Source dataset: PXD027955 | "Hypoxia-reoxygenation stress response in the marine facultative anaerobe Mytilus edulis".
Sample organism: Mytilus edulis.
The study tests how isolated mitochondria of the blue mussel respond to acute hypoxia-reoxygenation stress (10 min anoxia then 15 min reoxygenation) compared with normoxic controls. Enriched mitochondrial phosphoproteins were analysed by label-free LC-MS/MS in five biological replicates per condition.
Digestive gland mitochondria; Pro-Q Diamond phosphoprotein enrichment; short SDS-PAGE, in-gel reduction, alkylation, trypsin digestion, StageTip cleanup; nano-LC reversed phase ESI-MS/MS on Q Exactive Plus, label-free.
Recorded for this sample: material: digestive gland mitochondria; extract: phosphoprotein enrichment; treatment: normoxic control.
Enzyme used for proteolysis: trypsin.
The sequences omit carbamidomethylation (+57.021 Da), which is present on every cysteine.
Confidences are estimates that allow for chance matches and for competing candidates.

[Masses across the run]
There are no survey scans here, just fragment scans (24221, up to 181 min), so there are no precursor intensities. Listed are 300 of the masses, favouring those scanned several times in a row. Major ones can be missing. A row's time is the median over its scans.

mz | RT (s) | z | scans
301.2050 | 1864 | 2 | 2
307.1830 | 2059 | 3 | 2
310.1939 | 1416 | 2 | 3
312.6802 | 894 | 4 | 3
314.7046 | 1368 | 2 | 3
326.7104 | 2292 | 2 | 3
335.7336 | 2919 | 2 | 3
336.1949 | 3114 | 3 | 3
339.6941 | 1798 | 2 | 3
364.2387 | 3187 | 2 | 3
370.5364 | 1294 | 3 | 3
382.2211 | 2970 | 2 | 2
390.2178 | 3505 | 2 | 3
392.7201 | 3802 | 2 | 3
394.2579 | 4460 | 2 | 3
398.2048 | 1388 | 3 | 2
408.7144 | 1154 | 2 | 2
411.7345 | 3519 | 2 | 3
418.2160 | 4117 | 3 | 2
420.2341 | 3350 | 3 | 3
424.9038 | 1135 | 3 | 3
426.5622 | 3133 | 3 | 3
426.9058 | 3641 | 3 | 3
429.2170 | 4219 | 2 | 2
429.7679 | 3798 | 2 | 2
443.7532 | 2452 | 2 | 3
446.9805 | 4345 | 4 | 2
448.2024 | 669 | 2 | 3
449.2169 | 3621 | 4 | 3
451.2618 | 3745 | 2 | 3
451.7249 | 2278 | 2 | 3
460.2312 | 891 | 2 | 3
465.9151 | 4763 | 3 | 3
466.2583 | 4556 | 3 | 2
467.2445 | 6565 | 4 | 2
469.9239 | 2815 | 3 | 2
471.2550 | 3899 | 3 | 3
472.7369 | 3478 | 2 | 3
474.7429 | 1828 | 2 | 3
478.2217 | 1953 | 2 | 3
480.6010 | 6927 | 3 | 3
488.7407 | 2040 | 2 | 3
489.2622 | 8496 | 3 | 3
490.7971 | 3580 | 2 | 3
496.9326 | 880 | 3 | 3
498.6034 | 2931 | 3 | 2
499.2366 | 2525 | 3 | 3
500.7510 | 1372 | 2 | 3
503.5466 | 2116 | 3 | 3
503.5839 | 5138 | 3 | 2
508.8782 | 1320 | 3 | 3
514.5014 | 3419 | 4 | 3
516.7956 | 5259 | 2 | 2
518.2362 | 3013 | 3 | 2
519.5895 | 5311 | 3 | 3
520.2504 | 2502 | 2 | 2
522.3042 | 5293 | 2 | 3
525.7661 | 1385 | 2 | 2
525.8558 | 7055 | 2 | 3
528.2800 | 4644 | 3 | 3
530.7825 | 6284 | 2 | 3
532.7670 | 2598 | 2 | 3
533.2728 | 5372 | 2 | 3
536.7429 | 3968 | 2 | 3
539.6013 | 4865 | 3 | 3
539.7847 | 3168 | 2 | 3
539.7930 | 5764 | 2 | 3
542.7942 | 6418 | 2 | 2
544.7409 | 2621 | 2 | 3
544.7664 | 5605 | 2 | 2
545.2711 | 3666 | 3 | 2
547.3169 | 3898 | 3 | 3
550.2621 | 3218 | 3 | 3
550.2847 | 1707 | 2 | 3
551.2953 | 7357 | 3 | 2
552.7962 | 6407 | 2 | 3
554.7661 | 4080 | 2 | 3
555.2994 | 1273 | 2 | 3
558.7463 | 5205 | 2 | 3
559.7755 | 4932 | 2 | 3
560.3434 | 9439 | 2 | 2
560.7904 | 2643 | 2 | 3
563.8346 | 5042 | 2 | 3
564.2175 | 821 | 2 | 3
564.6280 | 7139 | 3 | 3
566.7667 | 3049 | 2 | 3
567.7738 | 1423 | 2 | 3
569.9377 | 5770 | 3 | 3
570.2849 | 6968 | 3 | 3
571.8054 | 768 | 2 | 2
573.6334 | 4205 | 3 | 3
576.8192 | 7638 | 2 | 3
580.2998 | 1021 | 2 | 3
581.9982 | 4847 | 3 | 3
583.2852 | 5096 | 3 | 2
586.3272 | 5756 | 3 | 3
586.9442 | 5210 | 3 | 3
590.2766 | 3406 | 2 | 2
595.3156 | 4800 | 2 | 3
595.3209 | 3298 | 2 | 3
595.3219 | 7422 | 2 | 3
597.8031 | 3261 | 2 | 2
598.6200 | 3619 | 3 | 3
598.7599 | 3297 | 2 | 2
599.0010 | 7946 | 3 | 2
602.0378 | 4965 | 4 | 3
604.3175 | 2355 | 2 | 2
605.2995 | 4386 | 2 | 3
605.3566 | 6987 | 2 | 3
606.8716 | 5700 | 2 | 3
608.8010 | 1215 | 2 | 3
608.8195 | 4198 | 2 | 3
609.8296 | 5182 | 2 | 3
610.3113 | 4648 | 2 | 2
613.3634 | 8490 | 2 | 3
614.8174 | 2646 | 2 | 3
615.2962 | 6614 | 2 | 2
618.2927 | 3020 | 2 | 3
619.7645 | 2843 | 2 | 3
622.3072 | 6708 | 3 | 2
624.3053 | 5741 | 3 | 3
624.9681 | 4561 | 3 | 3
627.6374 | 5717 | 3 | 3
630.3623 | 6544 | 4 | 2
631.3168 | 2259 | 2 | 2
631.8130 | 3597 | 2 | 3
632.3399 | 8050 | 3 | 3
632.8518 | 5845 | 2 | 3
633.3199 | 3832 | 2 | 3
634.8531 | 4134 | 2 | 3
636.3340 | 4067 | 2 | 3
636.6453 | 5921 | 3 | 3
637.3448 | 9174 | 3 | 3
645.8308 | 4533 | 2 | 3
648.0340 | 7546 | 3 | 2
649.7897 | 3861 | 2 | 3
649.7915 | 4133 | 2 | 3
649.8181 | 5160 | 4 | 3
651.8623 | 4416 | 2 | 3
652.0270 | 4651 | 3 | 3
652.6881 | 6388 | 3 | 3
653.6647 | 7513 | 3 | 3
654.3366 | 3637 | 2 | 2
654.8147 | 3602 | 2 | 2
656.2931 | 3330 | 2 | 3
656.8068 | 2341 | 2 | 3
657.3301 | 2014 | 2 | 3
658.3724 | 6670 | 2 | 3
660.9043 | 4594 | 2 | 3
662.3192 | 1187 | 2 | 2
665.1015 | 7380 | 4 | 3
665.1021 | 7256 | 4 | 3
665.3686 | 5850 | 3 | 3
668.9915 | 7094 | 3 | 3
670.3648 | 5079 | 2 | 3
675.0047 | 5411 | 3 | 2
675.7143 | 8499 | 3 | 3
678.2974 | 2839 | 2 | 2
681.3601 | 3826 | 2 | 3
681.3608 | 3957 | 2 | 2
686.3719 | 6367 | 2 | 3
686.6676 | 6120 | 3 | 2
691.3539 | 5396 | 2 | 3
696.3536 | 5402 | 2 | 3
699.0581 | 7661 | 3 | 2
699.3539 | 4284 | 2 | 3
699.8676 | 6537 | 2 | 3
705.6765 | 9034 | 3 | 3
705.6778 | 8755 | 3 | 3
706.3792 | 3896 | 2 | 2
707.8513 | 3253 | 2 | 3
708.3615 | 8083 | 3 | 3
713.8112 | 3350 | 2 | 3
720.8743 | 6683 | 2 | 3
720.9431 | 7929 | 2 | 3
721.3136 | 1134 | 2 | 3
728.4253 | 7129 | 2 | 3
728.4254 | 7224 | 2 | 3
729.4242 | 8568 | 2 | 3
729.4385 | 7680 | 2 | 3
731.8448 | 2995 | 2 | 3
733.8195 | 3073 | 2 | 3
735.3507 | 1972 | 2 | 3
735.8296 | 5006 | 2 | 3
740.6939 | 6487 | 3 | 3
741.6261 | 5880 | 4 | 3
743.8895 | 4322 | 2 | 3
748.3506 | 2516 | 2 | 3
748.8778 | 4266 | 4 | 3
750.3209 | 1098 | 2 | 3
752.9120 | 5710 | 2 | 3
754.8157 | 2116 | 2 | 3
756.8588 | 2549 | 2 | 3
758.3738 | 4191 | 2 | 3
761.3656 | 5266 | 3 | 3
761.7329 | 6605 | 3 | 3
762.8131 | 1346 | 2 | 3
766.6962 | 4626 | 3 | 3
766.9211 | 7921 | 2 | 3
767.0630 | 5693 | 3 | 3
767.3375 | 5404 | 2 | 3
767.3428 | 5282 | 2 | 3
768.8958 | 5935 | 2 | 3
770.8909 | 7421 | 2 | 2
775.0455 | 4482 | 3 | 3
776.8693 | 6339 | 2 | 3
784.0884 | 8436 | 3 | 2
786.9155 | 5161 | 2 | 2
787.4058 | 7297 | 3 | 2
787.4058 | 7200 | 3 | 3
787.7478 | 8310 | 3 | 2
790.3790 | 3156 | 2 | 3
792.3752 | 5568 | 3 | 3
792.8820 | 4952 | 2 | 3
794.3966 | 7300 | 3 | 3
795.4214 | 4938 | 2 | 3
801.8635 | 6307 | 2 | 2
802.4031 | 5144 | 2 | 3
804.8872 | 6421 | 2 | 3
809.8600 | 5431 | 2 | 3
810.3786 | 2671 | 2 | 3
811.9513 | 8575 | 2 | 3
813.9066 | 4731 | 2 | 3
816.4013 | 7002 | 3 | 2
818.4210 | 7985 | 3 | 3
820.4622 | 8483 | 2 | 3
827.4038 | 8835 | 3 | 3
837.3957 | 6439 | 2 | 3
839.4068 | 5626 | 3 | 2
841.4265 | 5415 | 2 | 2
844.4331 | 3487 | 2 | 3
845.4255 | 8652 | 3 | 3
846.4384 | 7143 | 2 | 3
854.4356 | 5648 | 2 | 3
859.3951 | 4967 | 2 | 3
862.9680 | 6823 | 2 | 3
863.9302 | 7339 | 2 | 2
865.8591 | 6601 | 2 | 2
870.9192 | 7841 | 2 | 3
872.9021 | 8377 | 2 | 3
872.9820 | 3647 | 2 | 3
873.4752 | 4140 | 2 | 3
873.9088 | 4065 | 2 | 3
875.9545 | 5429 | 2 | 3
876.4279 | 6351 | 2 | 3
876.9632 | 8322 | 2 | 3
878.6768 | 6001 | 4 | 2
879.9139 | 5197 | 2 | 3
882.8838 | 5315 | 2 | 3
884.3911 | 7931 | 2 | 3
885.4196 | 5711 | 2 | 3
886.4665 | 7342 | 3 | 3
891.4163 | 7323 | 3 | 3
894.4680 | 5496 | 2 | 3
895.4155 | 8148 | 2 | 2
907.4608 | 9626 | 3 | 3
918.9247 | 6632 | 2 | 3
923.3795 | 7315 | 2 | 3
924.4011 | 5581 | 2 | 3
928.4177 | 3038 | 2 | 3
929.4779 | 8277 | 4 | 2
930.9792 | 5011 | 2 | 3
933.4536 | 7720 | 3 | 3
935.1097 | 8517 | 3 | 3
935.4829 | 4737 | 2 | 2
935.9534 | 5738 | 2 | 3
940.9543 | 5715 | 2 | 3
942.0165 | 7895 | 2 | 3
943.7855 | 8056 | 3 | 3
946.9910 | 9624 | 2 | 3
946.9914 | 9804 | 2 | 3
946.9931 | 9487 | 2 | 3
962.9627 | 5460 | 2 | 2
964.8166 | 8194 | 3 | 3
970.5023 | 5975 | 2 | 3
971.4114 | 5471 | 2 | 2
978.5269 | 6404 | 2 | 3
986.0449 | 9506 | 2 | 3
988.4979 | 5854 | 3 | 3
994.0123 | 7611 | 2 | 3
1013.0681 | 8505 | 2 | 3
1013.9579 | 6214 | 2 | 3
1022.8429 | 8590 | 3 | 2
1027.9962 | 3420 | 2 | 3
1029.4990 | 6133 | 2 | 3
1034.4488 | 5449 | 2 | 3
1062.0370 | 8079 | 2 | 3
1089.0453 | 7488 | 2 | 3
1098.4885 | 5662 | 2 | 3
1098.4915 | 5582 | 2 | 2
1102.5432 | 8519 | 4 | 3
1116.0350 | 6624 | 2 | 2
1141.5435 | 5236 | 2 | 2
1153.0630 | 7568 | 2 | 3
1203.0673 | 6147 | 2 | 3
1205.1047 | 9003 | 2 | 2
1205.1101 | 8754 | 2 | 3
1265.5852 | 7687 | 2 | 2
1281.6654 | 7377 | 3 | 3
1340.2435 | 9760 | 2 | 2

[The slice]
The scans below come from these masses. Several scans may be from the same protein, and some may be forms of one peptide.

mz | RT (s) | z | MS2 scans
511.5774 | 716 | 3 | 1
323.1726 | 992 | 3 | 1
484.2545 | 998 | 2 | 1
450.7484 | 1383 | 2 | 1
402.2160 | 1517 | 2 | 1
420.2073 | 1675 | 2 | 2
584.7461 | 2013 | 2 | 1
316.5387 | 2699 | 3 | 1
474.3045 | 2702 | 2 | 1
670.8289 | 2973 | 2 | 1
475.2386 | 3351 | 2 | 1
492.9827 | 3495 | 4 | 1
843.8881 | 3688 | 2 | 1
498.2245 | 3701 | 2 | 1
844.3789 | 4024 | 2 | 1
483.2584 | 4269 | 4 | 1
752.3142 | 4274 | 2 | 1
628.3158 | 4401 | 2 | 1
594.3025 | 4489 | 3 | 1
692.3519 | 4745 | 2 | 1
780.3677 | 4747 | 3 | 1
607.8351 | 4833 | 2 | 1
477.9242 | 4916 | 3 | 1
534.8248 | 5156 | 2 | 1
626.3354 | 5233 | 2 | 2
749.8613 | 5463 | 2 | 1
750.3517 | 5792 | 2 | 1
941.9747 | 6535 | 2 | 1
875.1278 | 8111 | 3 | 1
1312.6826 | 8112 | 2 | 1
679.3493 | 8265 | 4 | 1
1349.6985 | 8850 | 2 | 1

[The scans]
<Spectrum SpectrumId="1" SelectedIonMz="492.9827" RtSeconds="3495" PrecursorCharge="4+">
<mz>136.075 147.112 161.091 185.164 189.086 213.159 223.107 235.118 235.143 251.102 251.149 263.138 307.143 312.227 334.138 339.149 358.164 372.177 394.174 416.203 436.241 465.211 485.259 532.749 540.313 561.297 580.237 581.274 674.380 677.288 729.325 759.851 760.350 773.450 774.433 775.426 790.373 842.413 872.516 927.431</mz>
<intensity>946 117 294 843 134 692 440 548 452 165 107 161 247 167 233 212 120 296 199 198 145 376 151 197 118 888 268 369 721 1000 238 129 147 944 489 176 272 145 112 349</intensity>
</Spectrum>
Shortlist:
* TSYVIEDPHHIPDASCK (confident)
Protein: Immunoglobulin subtype domain-containing protein (MEDL_15729, A0A8S3QXD6)
Identified fragments: 147.112: y1 | 307.143: y2 | 394.174: y3 | 465.211: y4 | 580.237: y5 | 677.288: y6 | 339.149: y6 2+ | 790.373: y7 | 927.431: y8 | 532.749: y9 2+ | 581.274: y10 2+ | 759.851: y13 2+ | 189.086: b2 | 334.138: b3-H2O | 161.091: a2 | 372.177: int(PHH) | 485.259: int(PHHI) | 136.075: immonium Y | 760.350: y13 2+ iso1

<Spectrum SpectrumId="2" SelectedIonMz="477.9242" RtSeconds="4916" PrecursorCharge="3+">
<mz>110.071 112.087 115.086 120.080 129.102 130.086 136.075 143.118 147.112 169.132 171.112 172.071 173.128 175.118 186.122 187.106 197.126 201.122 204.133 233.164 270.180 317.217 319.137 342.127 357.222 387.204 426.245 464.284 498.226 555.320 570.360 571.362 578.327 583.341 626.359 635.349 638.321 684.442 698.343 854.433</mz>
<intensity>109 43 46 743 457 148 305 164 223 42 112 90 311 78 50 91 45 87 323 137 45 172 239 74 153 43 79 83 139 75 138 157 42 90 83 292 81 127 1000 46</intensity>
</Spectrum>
Shortlist:
* SLRPEDVGNFIGK (confident)
Protein: K Homology domain-containing protein (MEDL_6202, A0A8S3Q657)
Identified fragments: 147.112: y1 | 204.133: y2 | 317.217: y3 | 464.284: y4 | 578.327: y5 | 635.349: y6 | 201.122: b2 | 357.222: b3 | 698.343: b6 | 854.433: b8 | 129.102: y1-H2O | 130.086: y1-NH3 | 186.122: y2-H2O | 187.106: y2-NH3 | 173.128: a2 | 143.118: int(IG-CO) | 171.112: int(IG) | 172.071: int(GN) | 319.137: int(GNF) | 342.127: int(PED) | 498.226: int(RPED) | 112.087: immonium R-NH3 | 120.080: immonium F

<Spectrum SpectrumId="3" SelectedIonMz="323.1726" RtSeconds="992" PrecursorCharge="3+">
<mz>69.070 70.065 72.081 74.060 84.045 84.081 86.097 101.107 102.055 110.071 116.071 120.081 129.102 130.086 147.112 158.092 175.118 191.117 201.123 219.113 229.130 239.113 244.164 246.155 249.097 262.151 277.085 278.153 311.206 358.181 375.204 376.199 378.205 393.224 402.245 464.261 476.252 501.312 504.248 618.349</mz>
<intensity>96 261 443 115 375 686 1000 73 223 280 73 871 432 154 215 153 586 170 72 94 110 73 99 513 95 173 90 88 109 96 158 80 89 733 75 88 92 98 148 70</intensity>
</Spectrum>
Shortlist:
* KVM[+15.9949]EAFAR (confident)
Protein: 2-oxoisovalerate dehydrogenase subunit alpha (MEDL_18244, A0A8S3R720)
Identified fragments: 175.118: y1 | 246.155: y2 | 393.224: y3 | 464.261: y4 | 375.204: b3 | 504.248: b4 | 158.092: y1-NH3 | 229.130: y2-NH3 | 376.199: y3-NH3 | 311.206: b3-CH4SO | 358.181: b3-NH3 | 101.107: a1 | 476.252: a4 | 191.117: int(AF-CO) | 219.113: int(AF) | 277.085: int(M[+15.9949]E) | 72.081: immonium V | 84.045: immonium E-H2O | 84.081: immonium K-NH3 | 102.055: immonium E | 120.081: immonium F

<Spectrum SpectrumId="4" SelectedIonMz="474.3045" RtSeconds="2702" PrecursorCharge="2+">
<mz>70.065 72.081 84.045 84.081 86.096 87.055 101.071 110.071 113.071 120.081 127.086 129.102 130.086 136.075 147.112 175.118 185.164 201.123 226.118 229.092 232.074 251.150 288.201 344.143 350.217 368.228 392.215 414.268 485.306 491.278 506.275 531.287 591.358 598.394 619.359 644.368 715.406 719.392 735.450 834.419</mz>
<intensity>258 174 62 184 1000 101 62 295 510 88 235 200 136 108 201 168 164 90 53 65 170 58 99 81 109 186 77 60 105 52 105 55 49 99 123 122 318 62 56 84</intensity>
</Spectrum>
Shortlist:
* LVHLAGPLK (confident)
Protein: Transmembrane protein 43 (MEDL_10933, A0A8S3QMJ4)
Identified fragments: 147.112: y1 | 414.268: y4 | 485.306: y5 | 598.394: y6 | 735.450: y7 | 368.228: y7 2+ | 350.217: b3 | 591.358: b6 | 129.102: y1-H2O | 130.086: y1-NH3 | 185.164: a2 | 226.118: int(AGP) | 251.150: int(HL) | 70.065: immonium P | 72.081: immonium V | 84.081: immonium K-NH3 | 86.096: immonium L/I | 110.071: immonium H

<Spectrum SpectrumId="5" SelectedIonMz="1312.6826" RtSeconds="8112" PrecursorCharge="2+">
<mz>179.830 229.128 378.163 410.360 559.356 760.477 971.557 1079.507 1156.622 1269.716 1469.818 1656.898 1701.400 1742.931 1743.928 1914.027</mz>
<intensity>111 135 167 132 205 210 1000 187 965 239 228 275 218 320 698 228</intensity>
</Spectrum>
Shortlist:
* VTFEYAGISGESLLGQPDTVSIIAR as its M+1 isotope (probable)
Protein: Transmembrane protein 43 (MEDL_10933, A0A8S3QMJ4)
Identified fragments: 559.356: y5 | 971.557: y9 | 1156.622: y11 | 1269.716: y12 | 1469.818: y14 | 1742.931: y17 | 229.128: y2-NH3 | 378.163: int(TFE) | 1743.928: y17 iso1

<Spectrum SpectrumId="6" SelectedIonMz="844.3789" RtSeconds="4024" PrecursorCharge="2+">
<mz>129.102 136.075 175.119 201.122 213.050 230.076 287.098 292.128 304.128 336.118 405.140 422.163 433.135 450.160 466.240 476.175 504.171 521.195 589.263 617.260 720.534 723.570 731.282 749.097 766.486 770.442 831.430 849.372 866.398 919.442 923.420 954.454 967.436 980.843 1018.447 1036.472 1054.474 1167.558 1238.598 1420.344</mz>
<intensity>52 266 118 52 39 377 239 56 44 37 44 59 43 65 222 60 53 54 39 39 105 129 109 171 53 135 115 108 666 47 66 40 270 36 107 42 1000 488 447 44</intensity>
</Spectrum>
Shortlist:
* NN[+0.9840]GYAISTPTSDQYR (confident)
Protein: 2-oxoisovalerate dehydrogenase subunit alpha (MEDL_18244, A0A8S3R720)
Identified fragments: 175.119: y1 | 466.240: y3 | 866.398: y7 | 967.436: y8 | 1054.474: y9 | 1167.558: y10 | 1238.598: y11 | 230.076: b2 | 287.098: b3 | 450.160: b4 | 521.195: b5 | 849.372: y7-NH3 | 1036.472: y9-H2O | 213.050: b2-NH3 | 433.135: b4-NH3 | 504.171: b5-NH3 | 617.260: b6-NH3 | 422.163: a4 | 201.122: int(IS) | 292.128: int(QY) | 336.118: int(N[+0.9840]GY) | 136.075: immonium Y

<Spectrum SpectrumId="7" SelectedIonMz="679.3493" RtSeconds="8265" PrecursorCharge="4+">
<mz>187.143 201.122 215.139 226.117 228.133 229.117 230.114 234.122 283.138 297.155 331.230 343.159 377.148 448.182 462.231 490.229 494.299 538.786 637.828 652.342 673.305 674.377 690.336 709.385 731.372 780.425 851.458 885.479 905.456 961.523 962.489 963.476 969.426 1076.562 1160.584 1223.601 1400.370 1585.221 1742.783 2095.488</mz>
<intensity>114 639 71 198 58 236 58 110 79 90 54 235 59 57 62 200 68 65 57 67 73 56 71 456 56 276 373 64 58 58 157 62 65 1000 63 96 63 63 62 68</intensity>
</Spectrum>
Shortlist:
* DLNFVTISSTLATQM[+15.9949]PQAAGSAYALK (probable)
Protein: 2-oxoisovalerate dehydrogenase subunit alpha (MEDL_18244, A0A8S3R720)
Identified fragments: 331.230: y3 | 494.299: y4 | 709.385: y7 | 780.425: y8 | 851.458: y9 | 1076.562: y11 | 538.786: y11 2+ | 1223.601: y12 | 229.117: b2 | 343.159: b3 | 490.229: b4 | 690.336: b6 | 961.523: y10-H2O | 962.489: y10-NH3 | 673.305: b6-NH3 | 201.122: a2 | 462.231: a4 | 905.456: parent 3+ | 187.143: int(TI-CO) | 215.139: int(TI) | 226.117: int(PQ) | 228.133: int(LN) | 230.114: int(TQ) | 297.155: int(PQA) | 377.148: int(TQM[+15.9949]) | 448.182: int(ATQM[+15.9949])

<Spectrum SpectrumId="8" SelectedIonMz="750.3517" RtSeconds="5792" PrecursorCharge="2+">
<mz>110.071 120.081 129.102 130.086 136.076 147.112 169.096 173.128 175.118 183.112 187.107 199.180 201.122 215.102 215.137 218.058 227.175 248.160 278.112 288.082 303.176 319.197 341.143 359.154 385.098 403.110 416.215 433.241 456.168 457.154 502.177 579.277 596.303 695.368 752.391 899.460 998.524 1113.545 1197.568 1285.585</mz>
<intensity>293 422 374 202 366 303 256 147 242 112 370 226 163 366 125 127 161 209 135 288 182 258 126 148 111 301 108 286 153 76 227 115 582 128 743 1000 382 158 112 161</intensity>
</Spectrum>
Shortlist:
* VDGN[+0.9840]DVFGVYNATK (probable)
Protein: 2-oxoisovalerate dehydrogenase subunit alpha (MEDL_18244, A0A8S3R720)
Identified fragments: 147.112: y1 | 248.160: y2 | 319.197: y3 | 433.241: y4 | 596.303: y5 | 695.368: y6 | 752.391: y7 | 899.460: y8 | 998.524: y9 | 1113.545: y10 | 215.102: b2 | 502.177: b5 | 129.102: y1-H2O | 130.086: y1-NH3 | 416.215: y4-NH3 | 579.277: y5-NH3 | 187.107: a2 | 278.112: int(YN) | 288.082: int(DGN[+0.9840]) | 403.110: int(DGN[+0.9840]D) | 120.081: immonium F | 136.076: immonium Y

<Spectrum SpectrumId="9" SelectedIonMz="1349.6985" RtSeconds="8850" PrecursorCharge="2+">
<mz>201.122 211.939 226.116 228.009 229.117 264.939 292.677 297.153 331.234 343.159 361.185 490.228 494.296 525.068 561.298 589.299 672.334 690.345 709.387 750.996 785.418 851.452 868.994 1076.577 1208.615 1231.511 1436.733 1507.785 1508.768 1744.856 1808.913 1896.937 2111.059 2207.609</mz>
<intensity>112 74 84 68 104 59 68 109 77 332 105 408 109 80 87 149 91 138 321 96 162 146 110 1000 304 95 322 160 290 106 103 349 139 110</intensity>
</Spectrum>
Relative to scan 7, the neutral mass is about 15.99 Da lighter. The peaks in common include that scan's b3, b4, b6, y3, y4, y7, y9 and y11.
Shortlist:
* DLNFVTISSTLATQMPQAAGSAYALK (confident)
Protein: 2-oxoisovalerate dehydrogenase subunit alpha (MEDL_18244, A0A8S3R720)
Identified fragments: 331.234: y3 | 494.296: y4 | 709.387: y7 | 851.452: y9 | 1076.577: y11 | 1436.733: y14 | 1808.913: y18 | 229.117: b2 | 343.159: b3 | 490.228: b4 | 589.299: b5 | 690.345: b6 | 672.334: b6-H2O | 785.418: b7-H2O | 201.122: a2 | 297.153: int(PQA) | 361.185: int(NFV)

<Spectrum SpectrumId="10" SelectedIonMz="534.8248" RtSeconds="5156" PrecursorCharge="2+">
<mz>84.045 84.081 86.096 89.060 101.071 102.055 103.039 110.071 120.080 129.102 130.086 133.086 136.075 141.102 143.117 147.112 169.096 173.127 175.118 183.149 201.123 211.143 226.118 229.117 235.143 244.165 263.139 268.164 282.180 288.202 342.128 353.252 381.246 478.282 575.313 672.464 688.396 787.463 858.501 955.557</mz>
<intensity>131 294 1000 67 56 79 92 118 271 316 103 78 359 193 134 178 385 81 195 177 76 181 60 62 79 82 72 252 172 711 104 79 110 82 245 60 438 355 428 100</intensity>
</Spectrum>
Shortlist:
* LPAVLTADLR (confident)
Protein: Electron transfer flavoprotein subunit beta (MEDL_11001, A0A8S3QNU0)
Identified fragments: 175.118: y1 | 288.202: y2 | 575.313: y5 | 688.396: y6 | 787.463: y7 | 858.501: y8 | 955.557: y9 | 478.282: y9 2+ | 211.143: b2 | 282.180: b3 | 381.246: b4 | 183.149: a2 | 353.252: a4 | 141.102: int(PA-CO) | 169.096: int(PA) | 201.123: int(DL-CO) | 229.117: int(DL) | 268.164: int(PAV) | 86.096: immonium L/I

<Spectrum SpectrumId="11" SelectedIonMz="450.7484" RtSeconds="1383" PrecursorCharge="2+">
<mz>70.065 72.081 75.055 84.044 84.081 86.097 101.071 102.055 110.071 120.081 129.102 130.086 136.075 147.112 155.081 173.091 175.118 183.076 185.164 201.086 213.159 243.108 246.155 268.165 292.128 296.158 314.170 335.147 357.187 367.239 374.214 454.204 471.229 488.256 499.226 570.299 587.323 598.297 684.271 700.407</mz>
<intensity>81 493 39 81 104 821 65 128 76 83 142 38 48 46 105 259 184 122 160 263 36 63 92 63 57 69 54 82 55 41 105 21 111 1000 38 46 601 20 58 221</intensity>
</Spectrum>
Shortlist:
* EALVNQAR (confident)
Protein: K Homology domain-containing protein (MEDL_6202, A0A8S3Q657)
Identified fragments: 175.118: y1 | 246.155: y2 | 374.214: y3 | 488.256: y4 | 587.323: y5 | 700.407: y6 | 201.086: b2 | 314.170: b3 | 357.187: y3-NH3 | 471.229: y4-NH3 | 570.299: y5-NH3 | 183.076: b2-H2O | 296.158: b3-H2O | 102.055: a1 | 173.091: a2 | 185.164: int(LV-CO) | 213.159: int(LV) | 243.108: int(NQ) | 72.081: immonium V | 84.044: immonium E-H2O | 86.097: immonium L/I | 101.071: immonium Q

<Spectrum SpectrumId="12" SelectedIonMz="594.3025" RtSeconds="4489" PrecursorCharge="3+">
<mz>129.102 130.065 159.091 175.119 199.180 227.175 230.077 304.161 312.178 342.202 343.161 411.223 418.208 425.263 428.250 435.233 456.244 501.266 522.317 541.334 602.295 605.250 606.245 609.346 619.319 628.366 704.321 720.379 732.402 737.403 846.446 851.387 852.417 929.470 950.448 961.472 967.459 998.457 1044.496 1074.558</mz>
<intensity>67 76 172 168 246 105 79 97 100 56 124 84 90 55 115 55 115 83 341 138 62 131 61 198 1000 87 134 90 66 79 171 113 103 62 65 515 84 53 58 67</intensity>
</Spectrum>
Shortlist:
* KGEILSWDDQSPIHR (confident)
Protein: 2-oxoisovalerate dehydrogenase subunit alpha (MEDL_18244, A0A8S3R720)
Identified fragments: 175.119: y1 | 312.178: y2 | 425.263: y3 | 522.317: y4 | 609.346: y5 | 737.403: y6 | 967.459: y8 | 428.250: b4 | 541.334: b5 | 628.366: b6 | 929.470: b8 | 1044.496: b9 | 720.379: y6-NH3 | 418.208: y7-NH3 2+ | 411.223: b4-NH3 | 435.233: int(SPIH) | 159.091: immonium W

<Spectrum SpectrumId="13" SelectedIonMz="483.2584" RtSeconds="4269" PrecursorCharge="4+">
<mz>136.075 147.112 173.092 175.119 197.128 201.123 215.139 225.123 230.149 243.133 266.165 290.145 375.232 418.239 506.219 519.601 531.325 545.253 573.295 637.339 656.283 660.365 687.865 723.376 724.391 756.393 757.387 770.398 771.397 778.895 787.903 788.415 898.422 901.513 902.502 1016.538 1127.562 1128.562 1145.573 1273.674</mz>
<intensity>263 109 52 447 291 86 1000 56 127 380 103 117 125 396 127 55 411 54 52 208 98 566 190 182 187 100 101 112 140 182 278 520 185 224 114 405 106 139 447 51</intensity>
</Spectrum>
Shortlist:
* IEIEATKEDLQEIKDR (confident)
Protein: K Homology domain-containing protein (MEDL_6202, A0A8S3Q657)
Identified fragments: 175.119: y1 | 290.145: y2 | 418.239: y3 | 531.325: y4 | 266.165: y4 2+ | 660.365: y5 | 788.415: y6 | 901.513: y7 | 1016.538: y8 | 1145.573: y9 | 573.295: y9 2+ | 1273.674: y10 | 637.339: y10 2+ | 687.865: y11 2+ | 723.376: y12 2+ | 787.903: y13 2+ | 243.133: b2 | 771.397: y6-NH3 | 1127.562: y9-H2O | 1128.562: y9-NH3 | 778.895: y13-H2O 2+ | 225.123: b2-H2O | 215.139: a2 | 173.092: int(AT) | 230.149: int(TK)

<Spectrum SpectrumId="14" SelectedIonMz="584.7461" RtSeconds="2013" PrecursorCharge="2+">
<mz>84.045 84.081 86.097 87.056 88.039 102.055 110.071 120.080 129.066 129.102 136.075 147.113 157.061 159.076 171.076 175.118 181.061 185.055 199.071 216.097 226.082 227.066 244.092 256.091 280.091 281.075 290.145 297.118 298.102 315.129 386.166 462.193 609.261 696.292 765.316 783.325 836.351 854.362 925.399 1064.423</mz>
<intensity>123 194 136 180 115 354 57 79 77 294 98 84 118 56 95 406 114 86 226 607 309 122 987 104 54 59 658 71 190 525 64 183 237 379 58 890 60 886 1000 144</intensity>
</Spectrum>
Shortlist:
* NEAASSFGDDR (confident)
Protein: propionyl-CoA carboxylase (MEDL_16822, A0A8S3R5Q7)
Identified fragments: 175.118: y1 | 290.145: y2 | 462.193: y4 | 609.261: y5 | 696.292: y6 | 783.325: y7 | 854.362: y8 | 925.399: y9 | 244.092: b2 | 315.129: b3 | 386.166: b4 | 765.316: y7-H2O | 836.351: y8-H2O | 226.082: b2-H2O | 227.066: b2-NH3 | 297.118: b3-H2O | 298.102: b3-NH3 | 87.056: a1 | 216.097: a2 | 159.076: int(AS) | 84.045: immonium E-H2O | 88.039: immonium D | 102.055: immonium E | 120.080: immonium F

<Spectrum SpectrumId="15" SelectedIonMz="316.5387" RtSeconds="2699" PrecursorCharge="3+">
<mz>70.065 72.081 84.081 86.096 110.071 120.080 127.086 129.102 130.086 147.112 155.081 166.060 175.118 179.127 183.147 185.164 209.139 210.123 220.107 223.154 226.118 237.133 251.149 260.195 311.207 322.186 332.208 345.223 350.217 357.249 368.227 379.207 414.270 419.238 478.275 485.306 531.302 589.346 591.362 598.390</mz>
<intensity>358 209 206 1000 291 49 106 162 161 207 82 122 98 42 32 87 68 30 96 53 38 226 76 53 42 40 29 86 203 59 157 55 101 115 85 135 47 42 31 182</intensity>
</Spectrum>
The same neutral mass as scan 4, in a different charge state and at about the same time. Recurring here: scan 4's b3, b6, y1, y4, y5, y6 and y7 2+.
Shortlist:
* LVHLAGPLK (confident)
Protein: Transmembrane protein 43 (MEDL_10933, A0A8S3QMJ4)
Identified fragments: 147.112: y1 | 260.195: y2 | 357.249: y3 | 179.127: y3 2+ | 414.270: y4 | 485.306: y5 | 598.390: y6 | 368.227: y7 2+ | 350.217: b3 | 591.362: b6 | 129.102: y1-H2O | 130.086: y1-NH3 | 332.208: b3-H2O | 185.164: a2 | 127.086: int(GP-CO) | 155.081: int(GP) | 209.139: int(VH-CO) | 223.154: int(HL-CO) | 226.118: int(AGP) | 237.133: int(VH) | 251.149: int(HL) | 322.186: int(HLA) | 379.207: int(HLAG) | 70.065: immonium P | 72.081: immonium V | 84.081: immonium K-NH3 | 86.096: immonium L/I | 110.071: immonium H

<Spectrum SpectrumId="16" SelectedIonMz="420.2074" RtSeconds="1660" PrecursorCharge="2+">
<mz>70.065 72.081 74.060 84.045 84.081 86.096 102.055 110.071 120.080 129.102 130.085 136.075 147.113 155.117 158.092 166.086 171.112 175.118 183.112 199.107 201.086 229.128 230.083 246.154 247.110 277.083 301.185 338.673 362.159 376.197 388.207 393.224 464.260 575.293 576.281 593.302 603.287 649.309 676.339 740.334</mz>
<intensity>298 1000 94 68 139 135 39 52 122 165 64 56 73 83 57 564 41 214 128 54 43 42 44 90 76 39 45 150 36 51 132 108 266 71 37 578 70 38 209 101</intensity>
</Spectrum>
Relative to scan 3, this peptide measures about 128.10 Da lighter. Shared peaks include scan 3's y1, y2, y3 and y4. Moved by the same mass: scan 3's b3 to 247.110 (b2 here).
Shortlist:
* VM[+15.9949]EAFAR (confident)
Protein: 2-oxoisovalerate dehydrogenase subunit alpha (MEDL_18244, A0A8S3R720)
Identified fragments: 175.118: y1 | 246.154: y2 | 393.224: y3 | 464.260: y4 | 593.302: y5 | 740.334: y6 | 247.110: b2 | 158.092: y1-NH3 | 229.128: y2-NH3 | 376.197: y3-NH3 | 575.293: y5-H2O | 576.281: y5-NH3 | 676.339: y6-CH4SO | 362.159: y6-NH3 2+ | 183.112: b2-CH4SO | 388.207: parent-CH4SO 2+ | 201.086: int(EA) | 277.083: int(M[+15.9949]E) | 72.081: immonium V | 84.045: immonium E-H2O | 102.055: immonium E | 120.080: immonium F

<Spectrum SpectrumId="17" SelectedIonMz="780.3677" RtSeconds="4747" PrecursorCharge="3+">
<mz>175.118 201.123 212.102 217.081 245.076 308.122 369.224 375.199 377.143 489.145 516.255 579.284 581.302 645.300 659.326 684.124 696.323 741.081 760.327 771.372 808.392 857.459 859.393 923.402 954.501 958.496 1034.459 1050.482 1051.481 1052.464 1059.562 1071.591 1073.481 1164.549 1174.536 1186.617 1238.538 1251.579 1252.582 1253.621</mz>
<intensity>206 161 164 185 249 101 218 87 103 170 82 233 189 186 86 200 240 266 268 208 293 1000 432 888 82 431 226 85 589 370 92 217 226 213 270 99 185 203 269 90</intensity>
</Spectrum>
Shortlist:
* KKPNPEM[+15.9949]LFTDVYDEM[+15.9949]PPR (probable)
Protein: 2-oxoisovalerate dehydrogenase subunit alpha (MEDL_18244, A0A8S3R720)
Identified fragments: 175.118: y1 | 369.224: y3 | 516.255: y4 | 645.300: y5 | 760.327: y6 | 923.402: y7 | 1238.538: y10 | 954.501: b8 | 659.326: b11 2+ | 1034.459: b17 2+ | 581.302: y5-CH4SO | 696.323: y6-CH4SO | 859.393: y7-CH4SO | 1073.481: y9-CH4SO | 1174.536: y10-CH4SO

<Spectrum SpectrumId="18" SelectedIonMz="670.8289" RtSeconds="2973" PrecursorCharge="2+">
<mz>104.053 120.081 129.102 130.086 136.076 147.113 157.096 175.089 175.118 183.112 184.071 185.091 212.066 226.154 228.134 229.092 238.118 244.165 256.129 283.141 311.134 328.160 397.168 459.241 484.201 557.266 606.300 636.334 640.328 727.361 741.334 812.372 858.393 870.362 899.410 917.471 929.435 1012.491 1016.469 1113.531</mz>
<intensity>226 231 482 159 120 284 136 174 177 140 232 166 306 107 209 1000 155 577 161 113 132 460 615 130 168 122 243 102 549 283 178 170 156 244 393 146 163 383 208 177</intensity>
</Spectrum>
Shortlist:
* INPSAMSPPSDPK (confident)
Protein: Transmembrane protein 43 (MEDL_10933, A0A8S3QMJ4)
Identified fragments: 147.113: y1 | 244.165: y2 | 640.328: y6 | 727.361: y7 | 858.393: y8 | 929.435: y9 | 1016.469: y10 | 1113.531: y11 | 557.266: y11 2+ | 228.134: b2 | 129.102: y1-H2O | 130.086: y1-NH3 | 226.154: y2-H2O | 238.118: int(PSA-H2O) | 256.129: int(PSA) | 397.168: int(PPSD) | 104.053: immonium M

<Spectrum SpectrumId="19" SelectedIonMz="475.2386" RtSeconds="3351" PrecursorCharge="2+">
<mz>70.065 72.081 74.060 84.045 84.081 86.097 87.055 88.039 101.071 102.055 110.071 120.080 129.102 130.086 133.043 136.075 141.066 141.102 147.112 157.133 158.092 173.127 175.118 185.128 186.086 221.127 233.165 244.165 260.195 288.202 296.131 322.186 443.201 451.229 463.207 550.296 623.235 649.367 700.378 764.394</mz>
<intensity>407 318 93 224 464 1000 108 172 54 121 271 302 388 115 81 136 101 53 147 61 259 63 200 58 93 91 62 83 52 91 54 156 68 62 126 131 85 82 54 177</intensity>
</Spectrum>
Shortlist:
* NADVVEFR (confident)
Protein: Uncharacterized protein (MEDL_41028, A0A8S3T3R6)
Identified fragments: 175.118: y1 | 322.186: y2 | 451.229: y3 | 550.296: y4 | 649.367: y5 | 764.394: y6 | 186.086: b2 | 87.055: a1 | 158.092: a2 | 72.081: immonium V | 84.045: immonium E-H2O | 88.039: immonium D | 102.055: immonium E | 120.080: immonium F

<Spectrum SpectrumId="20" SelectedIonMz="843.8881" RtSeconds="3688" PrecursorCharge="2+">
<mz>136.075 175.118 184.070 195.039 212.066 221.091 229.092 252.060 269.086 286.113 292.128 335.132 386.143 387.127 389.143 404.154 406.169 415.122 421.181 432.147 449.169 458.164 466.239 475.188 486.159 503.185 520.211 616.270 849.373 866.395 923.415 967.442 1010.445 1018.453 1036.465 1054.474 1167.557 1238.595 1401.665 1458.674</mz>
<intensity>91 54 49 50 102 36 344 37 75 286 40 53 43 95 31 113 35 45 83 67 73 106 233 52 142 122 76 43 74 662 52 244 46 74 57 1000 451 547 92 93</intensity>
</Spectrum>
Compared with scan 6, this peptide measures about 0.98 Da lighter. Shared peaks include scan 6's y1, y3, y7, y8, y9, y10 and y11. Moved by the same mass: that scan's b2 to 229.092, b3 to 286.113, b5 to 520.211.
Shortlist:
* NNGYAISTPTSDQYR (confident)
Protein: 2-oxoisovalerate dehydrogenase subunit alpha (MEDL_18244, A0A8S3R720)
Identified fragments: 175.118: y1 | 466.239: y3 | 866.395: y7 | 967.442: y8 | 1054.474: y9 | 1167.557: y10 | 1238.595: y11 | 1401.665: y12 | 1458.674: y13 | 229.092: b2 | 286.113: b3 | 520.211: b5 | 849.373: y7-NH3 | 1036.465: y9-H2O | 212.066: b2-NH3 | 269.086: b3-NH3 | 432.147: b4-NH3 | 503.185: b5-NH3 | 616.270: b6-NH3 | 221.091: int(GY) | 292.128: int(QY) | 335.132: int(NGY) | 406.169: int(NGYA) | 136.075: immonium Y

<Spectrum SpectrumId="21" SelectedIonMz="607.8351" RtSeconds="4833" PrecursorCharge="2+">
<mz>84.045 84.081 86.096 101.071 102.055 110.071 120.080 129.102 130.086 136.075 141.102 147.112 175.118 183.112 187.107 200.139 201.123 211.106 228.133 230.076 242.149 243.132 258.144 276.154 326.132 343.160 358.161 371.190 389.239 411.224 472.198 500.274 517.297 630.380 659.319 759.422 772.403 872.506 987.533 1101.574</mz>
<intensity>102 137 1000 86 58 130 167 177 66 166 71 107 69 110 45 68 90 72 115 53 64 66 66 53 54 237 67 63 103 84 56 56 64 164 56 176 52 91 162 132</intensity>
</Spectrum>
Shortlist:
* INDLELQLEK (confident)
Protein: Uncharacterized protein (MEDL_59639, A0A8S3V066)
Identified fragments: 147.112: y1 | 276.154: y2 | 389.239: y3 | 517.297: y4 | 630.380: y5 | 759.422: y6 | 872.506: y7 | 987.533: y8 | 1101.574: y9 | 228.133: b2 | 343.160: b3 | 129.102: y1-H2O | 130.086: y1-NH3 | 258.144: y2-H2O | 500.274: y4-NH3 | 211.106: b2-NH3 | 326.132: b3-NH3 | 200.139: a2 | 230.076: int(ND) | 242.149: int(LQ) | 243.132: int(LE) | 358.161: int(DLE) | 371.190: int(ELQ) | 84.045: immonium E-H2O | 84.081: immonium K-NH3 | 86.096: immonium L/I | 101.071: immonium Q | 102.055: immonium E

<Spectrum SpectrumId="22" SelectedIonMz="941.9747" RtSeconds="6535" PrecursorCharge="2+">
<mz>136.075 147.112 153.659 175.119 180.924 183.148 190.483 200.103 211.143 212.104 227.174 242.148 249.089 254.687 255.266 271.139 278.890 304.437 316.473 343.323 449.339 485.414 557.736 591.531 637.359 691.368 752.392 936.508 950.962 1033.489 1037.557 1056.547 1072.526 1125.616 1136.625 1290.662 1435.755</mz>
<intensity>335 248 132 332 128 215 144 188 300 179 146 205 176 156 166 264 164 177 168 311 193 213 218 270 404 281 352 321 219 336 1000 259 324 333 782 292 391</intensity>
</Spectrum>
Shortlist:
* QAALDTM[+15.9949]VTALDSYVIR (probable)
Protein: propionyl-CoA carboxylase (MEDL_16822, A0A8S3R5Q7)
Identified fragments: 175.119: y1 | 637.359: y5 | 752.392: y6 | 936.508: y8 | 1037.557: y9 | 1136.625: y10 | 200.103: b2 | 271.139: b3 | 136.075: immonium Y

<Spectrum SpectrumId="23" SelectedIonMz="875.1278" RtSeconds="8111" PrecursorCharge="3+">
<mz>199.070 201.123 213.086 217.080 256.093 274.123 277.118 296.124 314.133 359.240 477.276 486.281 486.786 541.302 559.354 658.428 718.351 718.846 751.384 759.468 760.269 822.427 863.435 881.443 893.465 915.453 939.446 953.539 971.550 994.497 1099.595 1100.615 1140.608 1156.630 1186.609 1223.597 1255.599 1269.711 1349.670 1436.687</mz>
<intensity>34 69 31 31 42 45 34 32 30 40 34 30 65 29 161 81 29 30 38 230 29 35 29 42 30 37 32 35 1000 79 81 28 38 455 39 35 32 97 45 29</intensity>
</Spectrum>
Shortlist:
* VTFEYAGISGESLLGQPDTVSIIAR (probable)
Protein: Transmembrane protein 43 (MEDL_10933, A0A8S3QMJ4)
Identified fragments: 359.240: y3 | 559.354: y5 | 658.428: y6 | 759.468: y7 | 971.550: y9 | 486.281: y9 2+ | 1099.595: y10 | 1156.630: y11 | 1269.711: y12 | 201.123: b2 | 881.443: b8 | 953.539: y9-H2O | 477.276: y9-H2O 2+ | 541.302: y10-H2O 2+ | 863.435: b8-H2O | 199.070: int(ES-H2O) | 213.086: int(PD) | 217.080: int(ES) | 277.118: int(FE) | 296.124: int(PDT-H2O) | 314.133: int(PDT)

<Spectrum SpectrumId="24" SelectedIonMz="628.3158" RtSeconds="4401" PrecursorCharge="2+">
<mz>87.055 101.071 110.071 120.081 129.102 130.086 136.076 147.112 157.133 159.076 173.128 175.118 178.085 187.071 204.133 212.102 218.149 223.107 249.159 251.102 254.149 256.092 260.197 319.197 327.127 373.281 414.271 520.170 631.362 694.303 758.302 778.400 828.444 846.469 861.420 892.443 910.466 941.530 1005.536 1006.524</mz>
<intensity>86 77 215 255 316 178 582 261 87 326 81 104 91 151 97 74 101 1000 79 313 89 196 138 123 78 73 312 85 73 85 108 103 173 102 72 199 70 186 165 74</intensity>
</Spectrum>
Shortlist:
* SYLNM[+15.9949]EEILK (confident)
Protein: propionyl-CoA carboxylase (MEDL_16822, A0A8S3R5Q7)
Identified fragments: 147.112: y1 | 260.197: y2 | 373.281: y3 | 631.362: y5 | 778.400: y6 | 892.443: y7 | 1005.536: y8 | 251.102: b2 | 129.102: y1-H2O | 130.086: y1-NH3 | 828.444: y7-CH4SO | 941.530: y8-CH4SO | 223.107: a2 | 520.170: int(NM[+15.9949]EE) | 87.055: immonium N | 136.076: immonium Y

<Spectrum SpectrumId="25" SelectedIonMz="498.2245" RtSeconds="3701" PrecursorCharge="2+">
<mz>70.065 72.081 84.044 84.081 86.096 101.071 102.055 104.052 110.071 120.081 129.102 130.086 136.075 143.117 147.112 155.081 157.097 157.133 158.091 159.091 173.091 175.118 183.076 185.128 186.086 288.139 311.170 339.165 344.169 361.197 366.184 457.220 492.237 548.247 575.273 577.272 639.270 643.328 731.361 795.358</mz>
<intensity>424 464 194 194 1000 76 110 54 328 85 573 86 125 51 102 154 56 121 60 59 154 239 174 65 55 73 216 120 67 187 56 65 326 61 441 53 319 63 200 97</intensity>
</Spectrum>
Shortlist:
* EAGVM[+15.9949]MWR (confident)
Protein: 2-oxoisovalerate dehydrogenase subunit alpha (MEDL_18244, A0A8S3R720)
Identified fragments: 175.118: y1 | 361.197: y2 | 492.237: y3 | 639.270: y4 | 795.358: y6 | 158.091: y1-NH3 | 344.169: y2-NH3 | 575.273: y4-CH4SO | 731.361: y6-CH4SO | 183.076: b2-H2O | 339.165: b4-H2O | 102.055: a1 | 173.091: a2 | 72.081: immonium V | 84.044: immonium E-H2O | 104.052: immonium M | 159.091: immonium W

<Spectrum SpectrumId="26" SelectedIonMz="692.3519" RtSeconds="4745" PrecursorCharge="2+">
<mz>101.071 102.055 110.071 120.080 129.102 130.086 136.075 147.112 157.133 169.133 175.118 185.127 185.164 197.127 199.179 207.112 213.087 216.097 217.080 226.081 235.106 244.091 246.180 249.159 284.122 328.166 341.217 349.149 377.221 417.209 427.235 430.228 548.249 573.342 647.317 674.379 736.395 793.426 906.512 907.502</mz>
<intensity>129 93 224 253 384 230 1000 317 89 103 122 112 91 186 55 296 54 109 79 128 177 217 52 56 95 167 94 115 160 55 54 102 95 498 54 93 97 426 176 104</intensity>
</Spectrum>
Shortlist:
* YANEIGYPVMVK (confident)
Protein: propionyl-CoA carboxylase (MEDL_16822, A0A8S3R5Q7)
Identified fragments: 147.112: y1 | 246.180: y2 | 377.221: y3 | 573.342: y5 | 736.395: y6 | 793.426: y7 | 906.512: y8 | 235.106: b2 | 349.149: b3 | 129.102: y1-H2O | 130.086: y1-NH3 | 207.112: a2 | 169.133: int(PV-CO) | 197.127: int(PV) | 216.097: int(NE-CO) | 226.081: int(NE-H2O) | 244.091: int(NE) | 328.166: int(PVM) | 417.209: int(GYPV) | 427.235: int(PVMV) | 102.055: immonium E | 136.075: immonium Y

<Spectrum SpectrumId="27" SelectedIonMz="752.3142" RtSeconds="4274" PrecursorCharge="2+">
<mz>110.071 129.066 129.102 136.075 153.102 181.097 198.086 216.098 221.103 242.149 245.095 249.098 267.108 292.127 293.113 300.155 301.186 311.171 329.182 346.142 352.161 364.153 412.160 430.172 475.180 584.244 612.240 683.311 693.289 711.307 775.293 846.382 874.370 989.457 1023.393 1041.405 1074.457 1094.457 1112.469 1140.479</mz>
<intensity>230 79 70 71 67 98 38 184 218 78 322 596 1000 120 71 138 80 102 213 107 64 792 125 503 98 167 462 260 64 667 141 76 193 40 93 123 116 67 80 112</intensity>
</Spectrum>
Shortlist:
* EHYPFDDHVPM[+15.9949]T (probable)
Protein: 2-oxoisovalerate dehydrogenase subunit alpha (MEDL_18244, A0A8S3R720)
Identified fragments: 364.153: y3 | 1074.457: y9 | 267.108: b2 | 430.172: b3 | 1041.405: b8 | 1140.479: b9 | 300.155: y3-CH4SO | 346.142: y3-H2O | 249.098: b2-H2O | 412.160: b3-H2O | 1023.393: b8-H2O | 245.095: int(PM[+15.9949]) | 352.161: int(DHV) | 475.180: int(PFDD) | 612.240: int(PFDDH) | 711.307: int(PFDDHV) | 110.071: immonium H | 136.075: immonium Y

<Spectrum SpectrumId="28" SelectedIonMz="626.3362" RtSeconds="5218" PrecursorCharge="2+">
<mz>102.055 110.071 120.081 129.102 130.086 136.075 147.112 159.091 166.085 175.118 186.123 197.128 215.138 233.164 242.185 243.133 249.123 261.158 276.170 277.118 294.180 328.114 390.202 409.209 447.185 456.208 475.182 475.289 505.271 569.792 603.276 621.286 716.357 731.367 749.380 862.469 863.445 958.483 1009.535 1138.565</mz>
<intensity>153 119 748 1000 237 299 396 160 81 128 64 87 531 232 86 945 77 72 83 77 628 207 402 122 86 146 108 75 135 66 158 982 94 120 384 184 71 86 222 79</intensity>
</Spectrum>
Shortlist:
* LEFIKPDDFK (confident)
Protein: 2-oxoisovalerate dehydrogenase subunit alpha (MEDL_18244, A0A8S3R720)
Identified fragments: 147.112: y1 | 294.180: y2 | 409.209: y3 | 621.286: y5 | 749.380: y6 | 862.469: y7 | 1009.535: y8 | 505.271: y8 2+ | 1138.565: y9 | 569.792: y9 2+ | 243.133: b2 | 390.202: b3 | 958.483: b8 | 129.102: y1-H2O | 130.086: y1-NH3 | 276.170: y2-H2O | 603.276: y5-H2O | 731.367: y6-H2O | 215.138: a2 | 233.164: int(FI-CO) | 242.185: int(IK) | 249.123: int(EF-CO) | 261.158: int(FI) | 277.118: int(EF) | 328.114: int(PDD) | 456.208: int(KPDD) | 475.182: int(PDDF) | 102.055: immonium E | 120.081: immonium F

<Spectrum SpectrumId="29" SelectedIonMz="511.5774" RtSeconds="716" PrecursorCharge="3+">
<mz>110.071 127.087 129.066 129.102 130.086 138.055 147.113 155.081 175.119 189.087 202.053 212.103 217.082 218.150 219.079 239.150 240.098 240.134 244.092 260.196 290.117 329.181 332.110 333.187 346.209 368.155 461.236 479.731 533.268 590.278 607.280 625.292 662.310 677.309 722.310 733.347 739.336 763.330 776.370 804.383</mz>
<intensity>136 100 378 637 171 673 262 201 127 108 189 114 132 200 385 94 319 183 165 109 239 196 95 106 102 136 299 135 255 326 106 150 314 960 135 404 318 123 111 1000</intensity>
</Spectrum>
Shortlist:
* EQQKENVSEDQAK (confident)
Protein: Phosphoinositide phospholipase C (MEDL_26994, A0A8S3RXM7)
Identified fragments: 147.113: y1 | 218.150: y2 | 346.209: y3 | 461.236: y4 | 590.278: y5 | 677.309: y6 | 776.370: y7 | 129.102: y1-H2O | 130.086: y1-NH3 | 329.181: y3-NH3 | 240.098: b2-H2O | 368.155: b3-H2O | 625.292: b5-H2O | 739.336: b6-H2O | 332.110: int(SED)

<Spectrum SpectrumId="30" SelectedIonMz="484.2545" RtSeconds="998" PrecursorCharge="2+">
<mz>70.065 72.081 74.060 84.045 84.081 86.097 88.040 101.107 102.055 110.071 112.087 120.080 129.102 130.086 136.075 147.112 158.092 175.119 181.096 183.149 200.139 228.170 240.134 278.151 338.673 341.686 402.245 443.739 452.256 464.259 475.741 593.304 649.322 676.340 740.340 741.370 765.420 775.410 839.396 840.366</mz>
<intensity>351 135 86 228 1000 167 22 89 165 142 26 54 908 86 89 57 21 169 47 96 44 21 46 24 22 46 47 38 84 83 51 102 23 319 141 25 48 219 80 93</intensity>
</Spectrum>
Against scan 16, the neutral mass is about 128.09 Da heavier. Recurring here: that scan's y1, y4, y5 and y6.
Shortlist:
* KVM[+15.9949]EAFAR (confident)
Protein: 2-oxoisovalerate dehydrogenase subunit alpha (MEDL_18244, A0A8S3R720)
Identified fragments: 175.119: y1 | 464.259: y4 | 593.304: y5 | 740.340: y6 | 839.396: y7 | 228.170: b2 | 158.092: y1-NH3 | 676.340: y6-CH4SO | 775.410: y7-CH4SO | 101.107: a1 | 452.256: parent-CH4SO 2+ | 475.741: parent-NH3 2+ | 72.081: immonium V | 84.045: immonium E-H2O | 84.081: immonium K-NH3 | 102.055: immonium E | 112.087: immonium R-NH3 | 120.080: immonium F

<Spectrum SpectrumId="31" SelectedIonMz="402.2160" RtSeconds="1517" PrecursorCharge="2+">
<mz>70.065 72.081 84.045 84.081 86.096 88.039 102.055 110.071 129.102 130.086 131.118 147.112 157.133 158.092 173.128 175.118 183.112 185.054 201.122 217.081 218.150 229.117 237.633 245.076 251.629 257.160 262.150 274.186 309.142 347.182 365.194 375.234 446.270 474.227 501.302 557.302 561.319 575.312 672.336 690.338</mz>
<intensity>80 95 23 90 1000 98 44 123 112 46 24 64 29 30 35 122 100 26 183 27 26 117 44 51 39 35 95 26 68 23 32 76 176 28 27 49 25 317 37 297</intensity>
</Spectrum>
Shortlist:
* LDEATVR (confident)
Protein: 2-oxoisovalerate dehydrogenase subunit alpha (MEDL_18244, A0A8S3R720)
Identified fragments: 175.118: y1 | 274.186: y2 | 375.234: y3 | 446.270: y4 | 575.312: y5 | 690.338: y6 | 229.117: b2 | 158.092: y1-NH3 | 257.160: y2-NH3 | 557.302: y5-H2O | 201.122: a2 | 217.081: int(DE-CO) | 245.076: int(DE) | 72.081: immonium V | 84.045: immonium E-H2O | 86.096: immonium L/I | 88.039: immonium D | 102.055: immonium E

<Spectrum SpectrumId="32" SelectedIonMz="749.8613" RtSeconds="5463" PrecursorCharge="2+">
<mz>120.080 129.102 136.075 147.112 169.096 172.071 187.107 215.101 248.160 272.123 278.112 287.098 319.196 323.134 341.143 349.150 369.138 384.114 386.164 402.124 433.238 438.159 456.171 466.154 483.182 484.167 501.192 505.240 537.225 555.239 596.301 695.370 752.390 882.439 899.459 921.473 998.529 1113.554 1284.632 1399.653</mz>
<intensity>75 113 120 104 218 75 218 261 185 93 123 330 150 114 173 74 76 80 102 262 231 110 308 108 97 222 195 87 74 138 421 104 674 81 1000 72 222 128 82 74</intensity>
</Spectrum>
Against scan 8, the neutral mass is about 0.98 Da lighter. The peaks in common include that scan's y3, y4, y5, y6, y7, y8, y9 and y10. Moved by the same mass: scan 8's b5 to 501.192.
Shortlist:
* VDGNDVFGVYNATK (confident)
Protein: 2-oxoisovalerate dehydrogenase subunit alpha (MEDL_18244, A0A8S3R720)
Identified fragments: 147.112: y1 | 248.160: y2 | 319.196: y3 | 433.238: y4 | 596.301: y5 | 695.370: y6 | 752.390: y7 | 899.459: y8 | 998.529: y9 | 1113.554: y10 | 1399.653: y13 | 215.101: b2 | 272.123: b3 | 386.164: b4 | 501.192: b5 | 129.102: y1-H2O | 882.439: y8-NH3 | 369.138: b4-NH3 | 483.182: b5-H2O | 484.167: b5-NH3 | 187.107: a2 | 172.071: int(GN) | 278.112: int(YN) | 287.098: int(DGN) | 349.150: int(YNA) | 402.124: int(DGND) | 120.080: immonium F | 136.075: immonium Y

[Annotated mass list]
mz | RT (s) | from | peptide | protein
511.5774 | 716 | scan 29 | EQQKENVSEDQAK | Phosphoinositide phospholipase C (A0A8S3RXM7)
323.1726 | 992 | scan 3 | KVM[+15.9949]EAFAR | 2-oxoisovalerate dehydrogenase subunit alpha (A0A8S3R720)
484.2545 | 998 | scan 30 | KVM[+15.9949]EAFAR | 2-oxoisovalerate dehydrogenase subunit alpha (A0A8S3R720)
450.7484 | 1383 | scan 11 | EALVNQAR | K Homology domain-containing protein (A0A8S3Q657)
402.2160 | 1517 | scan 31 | LDEATVR | 2-oxoisovalerate dehydrogenase subunit alpha (A0A8S3R720)
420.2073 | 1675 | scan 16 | VM[+15.9949]EAFAR | 2-oxoisovalerate dehydrogenase subunit alpha (A0A8S3R720)
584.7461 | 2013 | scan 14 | NEAASSFGDDR | propionyl-CoA carboxylase (A0A8S3R5Q7)
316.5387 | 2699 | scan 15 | LVHLAGPLK | Transmembrane protein 43 (A0A8S3QMJ4)
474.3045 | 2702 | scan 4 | LVHLAGPLK | Transmembrane protein 43 (A0A8S3QMJ4)
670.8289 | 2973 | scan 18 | INPSAMSPPSDPK | Transmembrane protein 43 (A0A8S3QMJ4)
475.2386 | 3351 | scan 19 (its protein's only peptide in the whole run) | NADVVEFR | Uncharacterized protein (A0A8S3T3R6) (rests on one peptide)
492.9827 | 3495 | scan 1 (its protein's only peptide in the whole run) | TSYVIEDPHHIPDASCK | Immunoglobulin subtype domain-containing protein (A0A8S3QXD6) (rests on one peptide)
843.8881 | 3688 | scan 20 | NNGYAISTPTSDQYR | 2-oxoisovalerate dehydrogenase subunit alpha (A0A8S3R720)
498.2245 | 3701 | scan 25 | EAGVM[+15.9949]MWR | 2-oxoisovalerate dehydrogenase subunit alpha (A0A8S3R720)
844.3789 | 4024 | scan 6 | NN[+0.9840]GYAISTPTSDQYR | 2-oxoisovalerate dehydrogenase subunit alpha (A0A8S3R720)
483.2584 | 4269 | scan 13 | IEIEATKEDLQEIKDR | K Homology domain-containing protein (A0A8S3Q657)
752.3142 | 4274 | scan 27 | EHYPFDDHVPM[+15.9949]T | 2-oxoisovalerate dehydrogenase subunit alpha (A0A8S3R720)
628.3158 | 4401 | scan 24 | SYLNM[+15.9949]EEILK | propionyl-CoA carboxylase (A0A8S3R5Q7)
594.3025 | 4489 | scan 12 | KGEILSWDDQSPIHR | 2-oxoisovalerate dehydrogenase subunit alpha (A0A8S3R720)
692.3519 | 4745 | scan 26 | YANEIGYPVMVK | propionyl-CoA carboxylase (A0A8S3R5Q7)
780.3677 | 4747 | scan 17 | KKPNPEM[+15.9949]LFTDVYDEM[+15.9949]PPR | 2-oxoisovalerate dehydrogenase subunit alpha (A0A8S3R720)
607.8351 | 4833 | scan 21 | INDLELQLEK | Uncharacterized protein (A0A8S3V066)
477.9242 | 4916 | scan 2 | SLRPEDVGNFIGK | K Homology domain-containing protein (A0A8S3Q657)
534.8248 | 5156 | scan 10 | LPAVLTADLR | Electron transfer flavoprotein subunit beta (A0A8S3QNU0)
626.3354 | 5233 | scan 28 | LEFIKPDDFK | 2-oxoisovalerate dehydrogenase subunit alpha (A0A8S3R720)
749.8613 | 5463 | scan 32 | VDGNDVFGVYNATK | 2-oxoisovalerate dehydrogenase subunit alpha (A0A8S3R720)
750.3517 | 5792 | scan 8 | VDGN[+0.9840]DVFGVYNATK | 2-oxoisovalerate dehydrogenase subunit alpha (A0A8S3R720)
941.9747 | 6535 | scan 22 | QAALDTM[+15.9949]VTALDSYVIR | propionyl-CoA carboxylase (A0A8S3R5Q7)
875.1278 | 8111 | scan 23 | VTFEYAGISGESLLGQPDTVSIIAR | Transmembrane protein 43 (A0A8S3QMJ4)
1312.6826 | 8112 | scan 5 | VTFEYAGISGESLLGQPDTVSIIAR as its M+1 isotope | Transmembrane protein 43 (A0A8S3QMJ4)
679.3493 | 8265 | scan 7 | DLNFVTISSTLATQM[+15.9949]PQAAGSAYALK | 2-oxoisovalerate dehydrogenase subunit alpha (A0A8S3R720)
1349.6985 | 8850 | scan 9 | DLNFVTISSTLATQMPQAAGSAYALK | 2-oxoisovalerate dehydrogenase subunit alpha (A0A8S3R720)

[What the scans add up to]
- Scans 2, 11 and 13: 3 peptides of K Homology domain-containing protein (MEDL_6202, A0A8S3Q657). These scans cover residues 185-197, 225-240 and 245-252 of its 310 residues.
- Scans 3, 6, 7, 8, 9, 12, 16, 17, 20, 25, 27, 28, 30, 31 and 32: 11 peptides of 2-oxoisovalerate dehydrogenase subunit alpha (MEDL_18244, A0A8S3R720). These scans cover residues 48-57, 80-86, 143-150, 182-207, 249-263, 281-294, 331-345, 371-378, 383-401 and 418-429 of its 429 residues.
- Scans 4, 5, 15, 18 and 23: 3 peptides of Transmembrane protein 43 (MEDL_10933, A0A8S3QMJ4). These scans cover residues 94-102, 212-224 and 248-272 of its 391 residues.
- Scans 14, 22, 24 and 26: 4 peptides of propionyl-CoA carboxylase (MEDL_16822, A0A8S3R5Q7). These scans cover residues 73-82, 161-172, 200-210 and 393-409 of its 617 residues.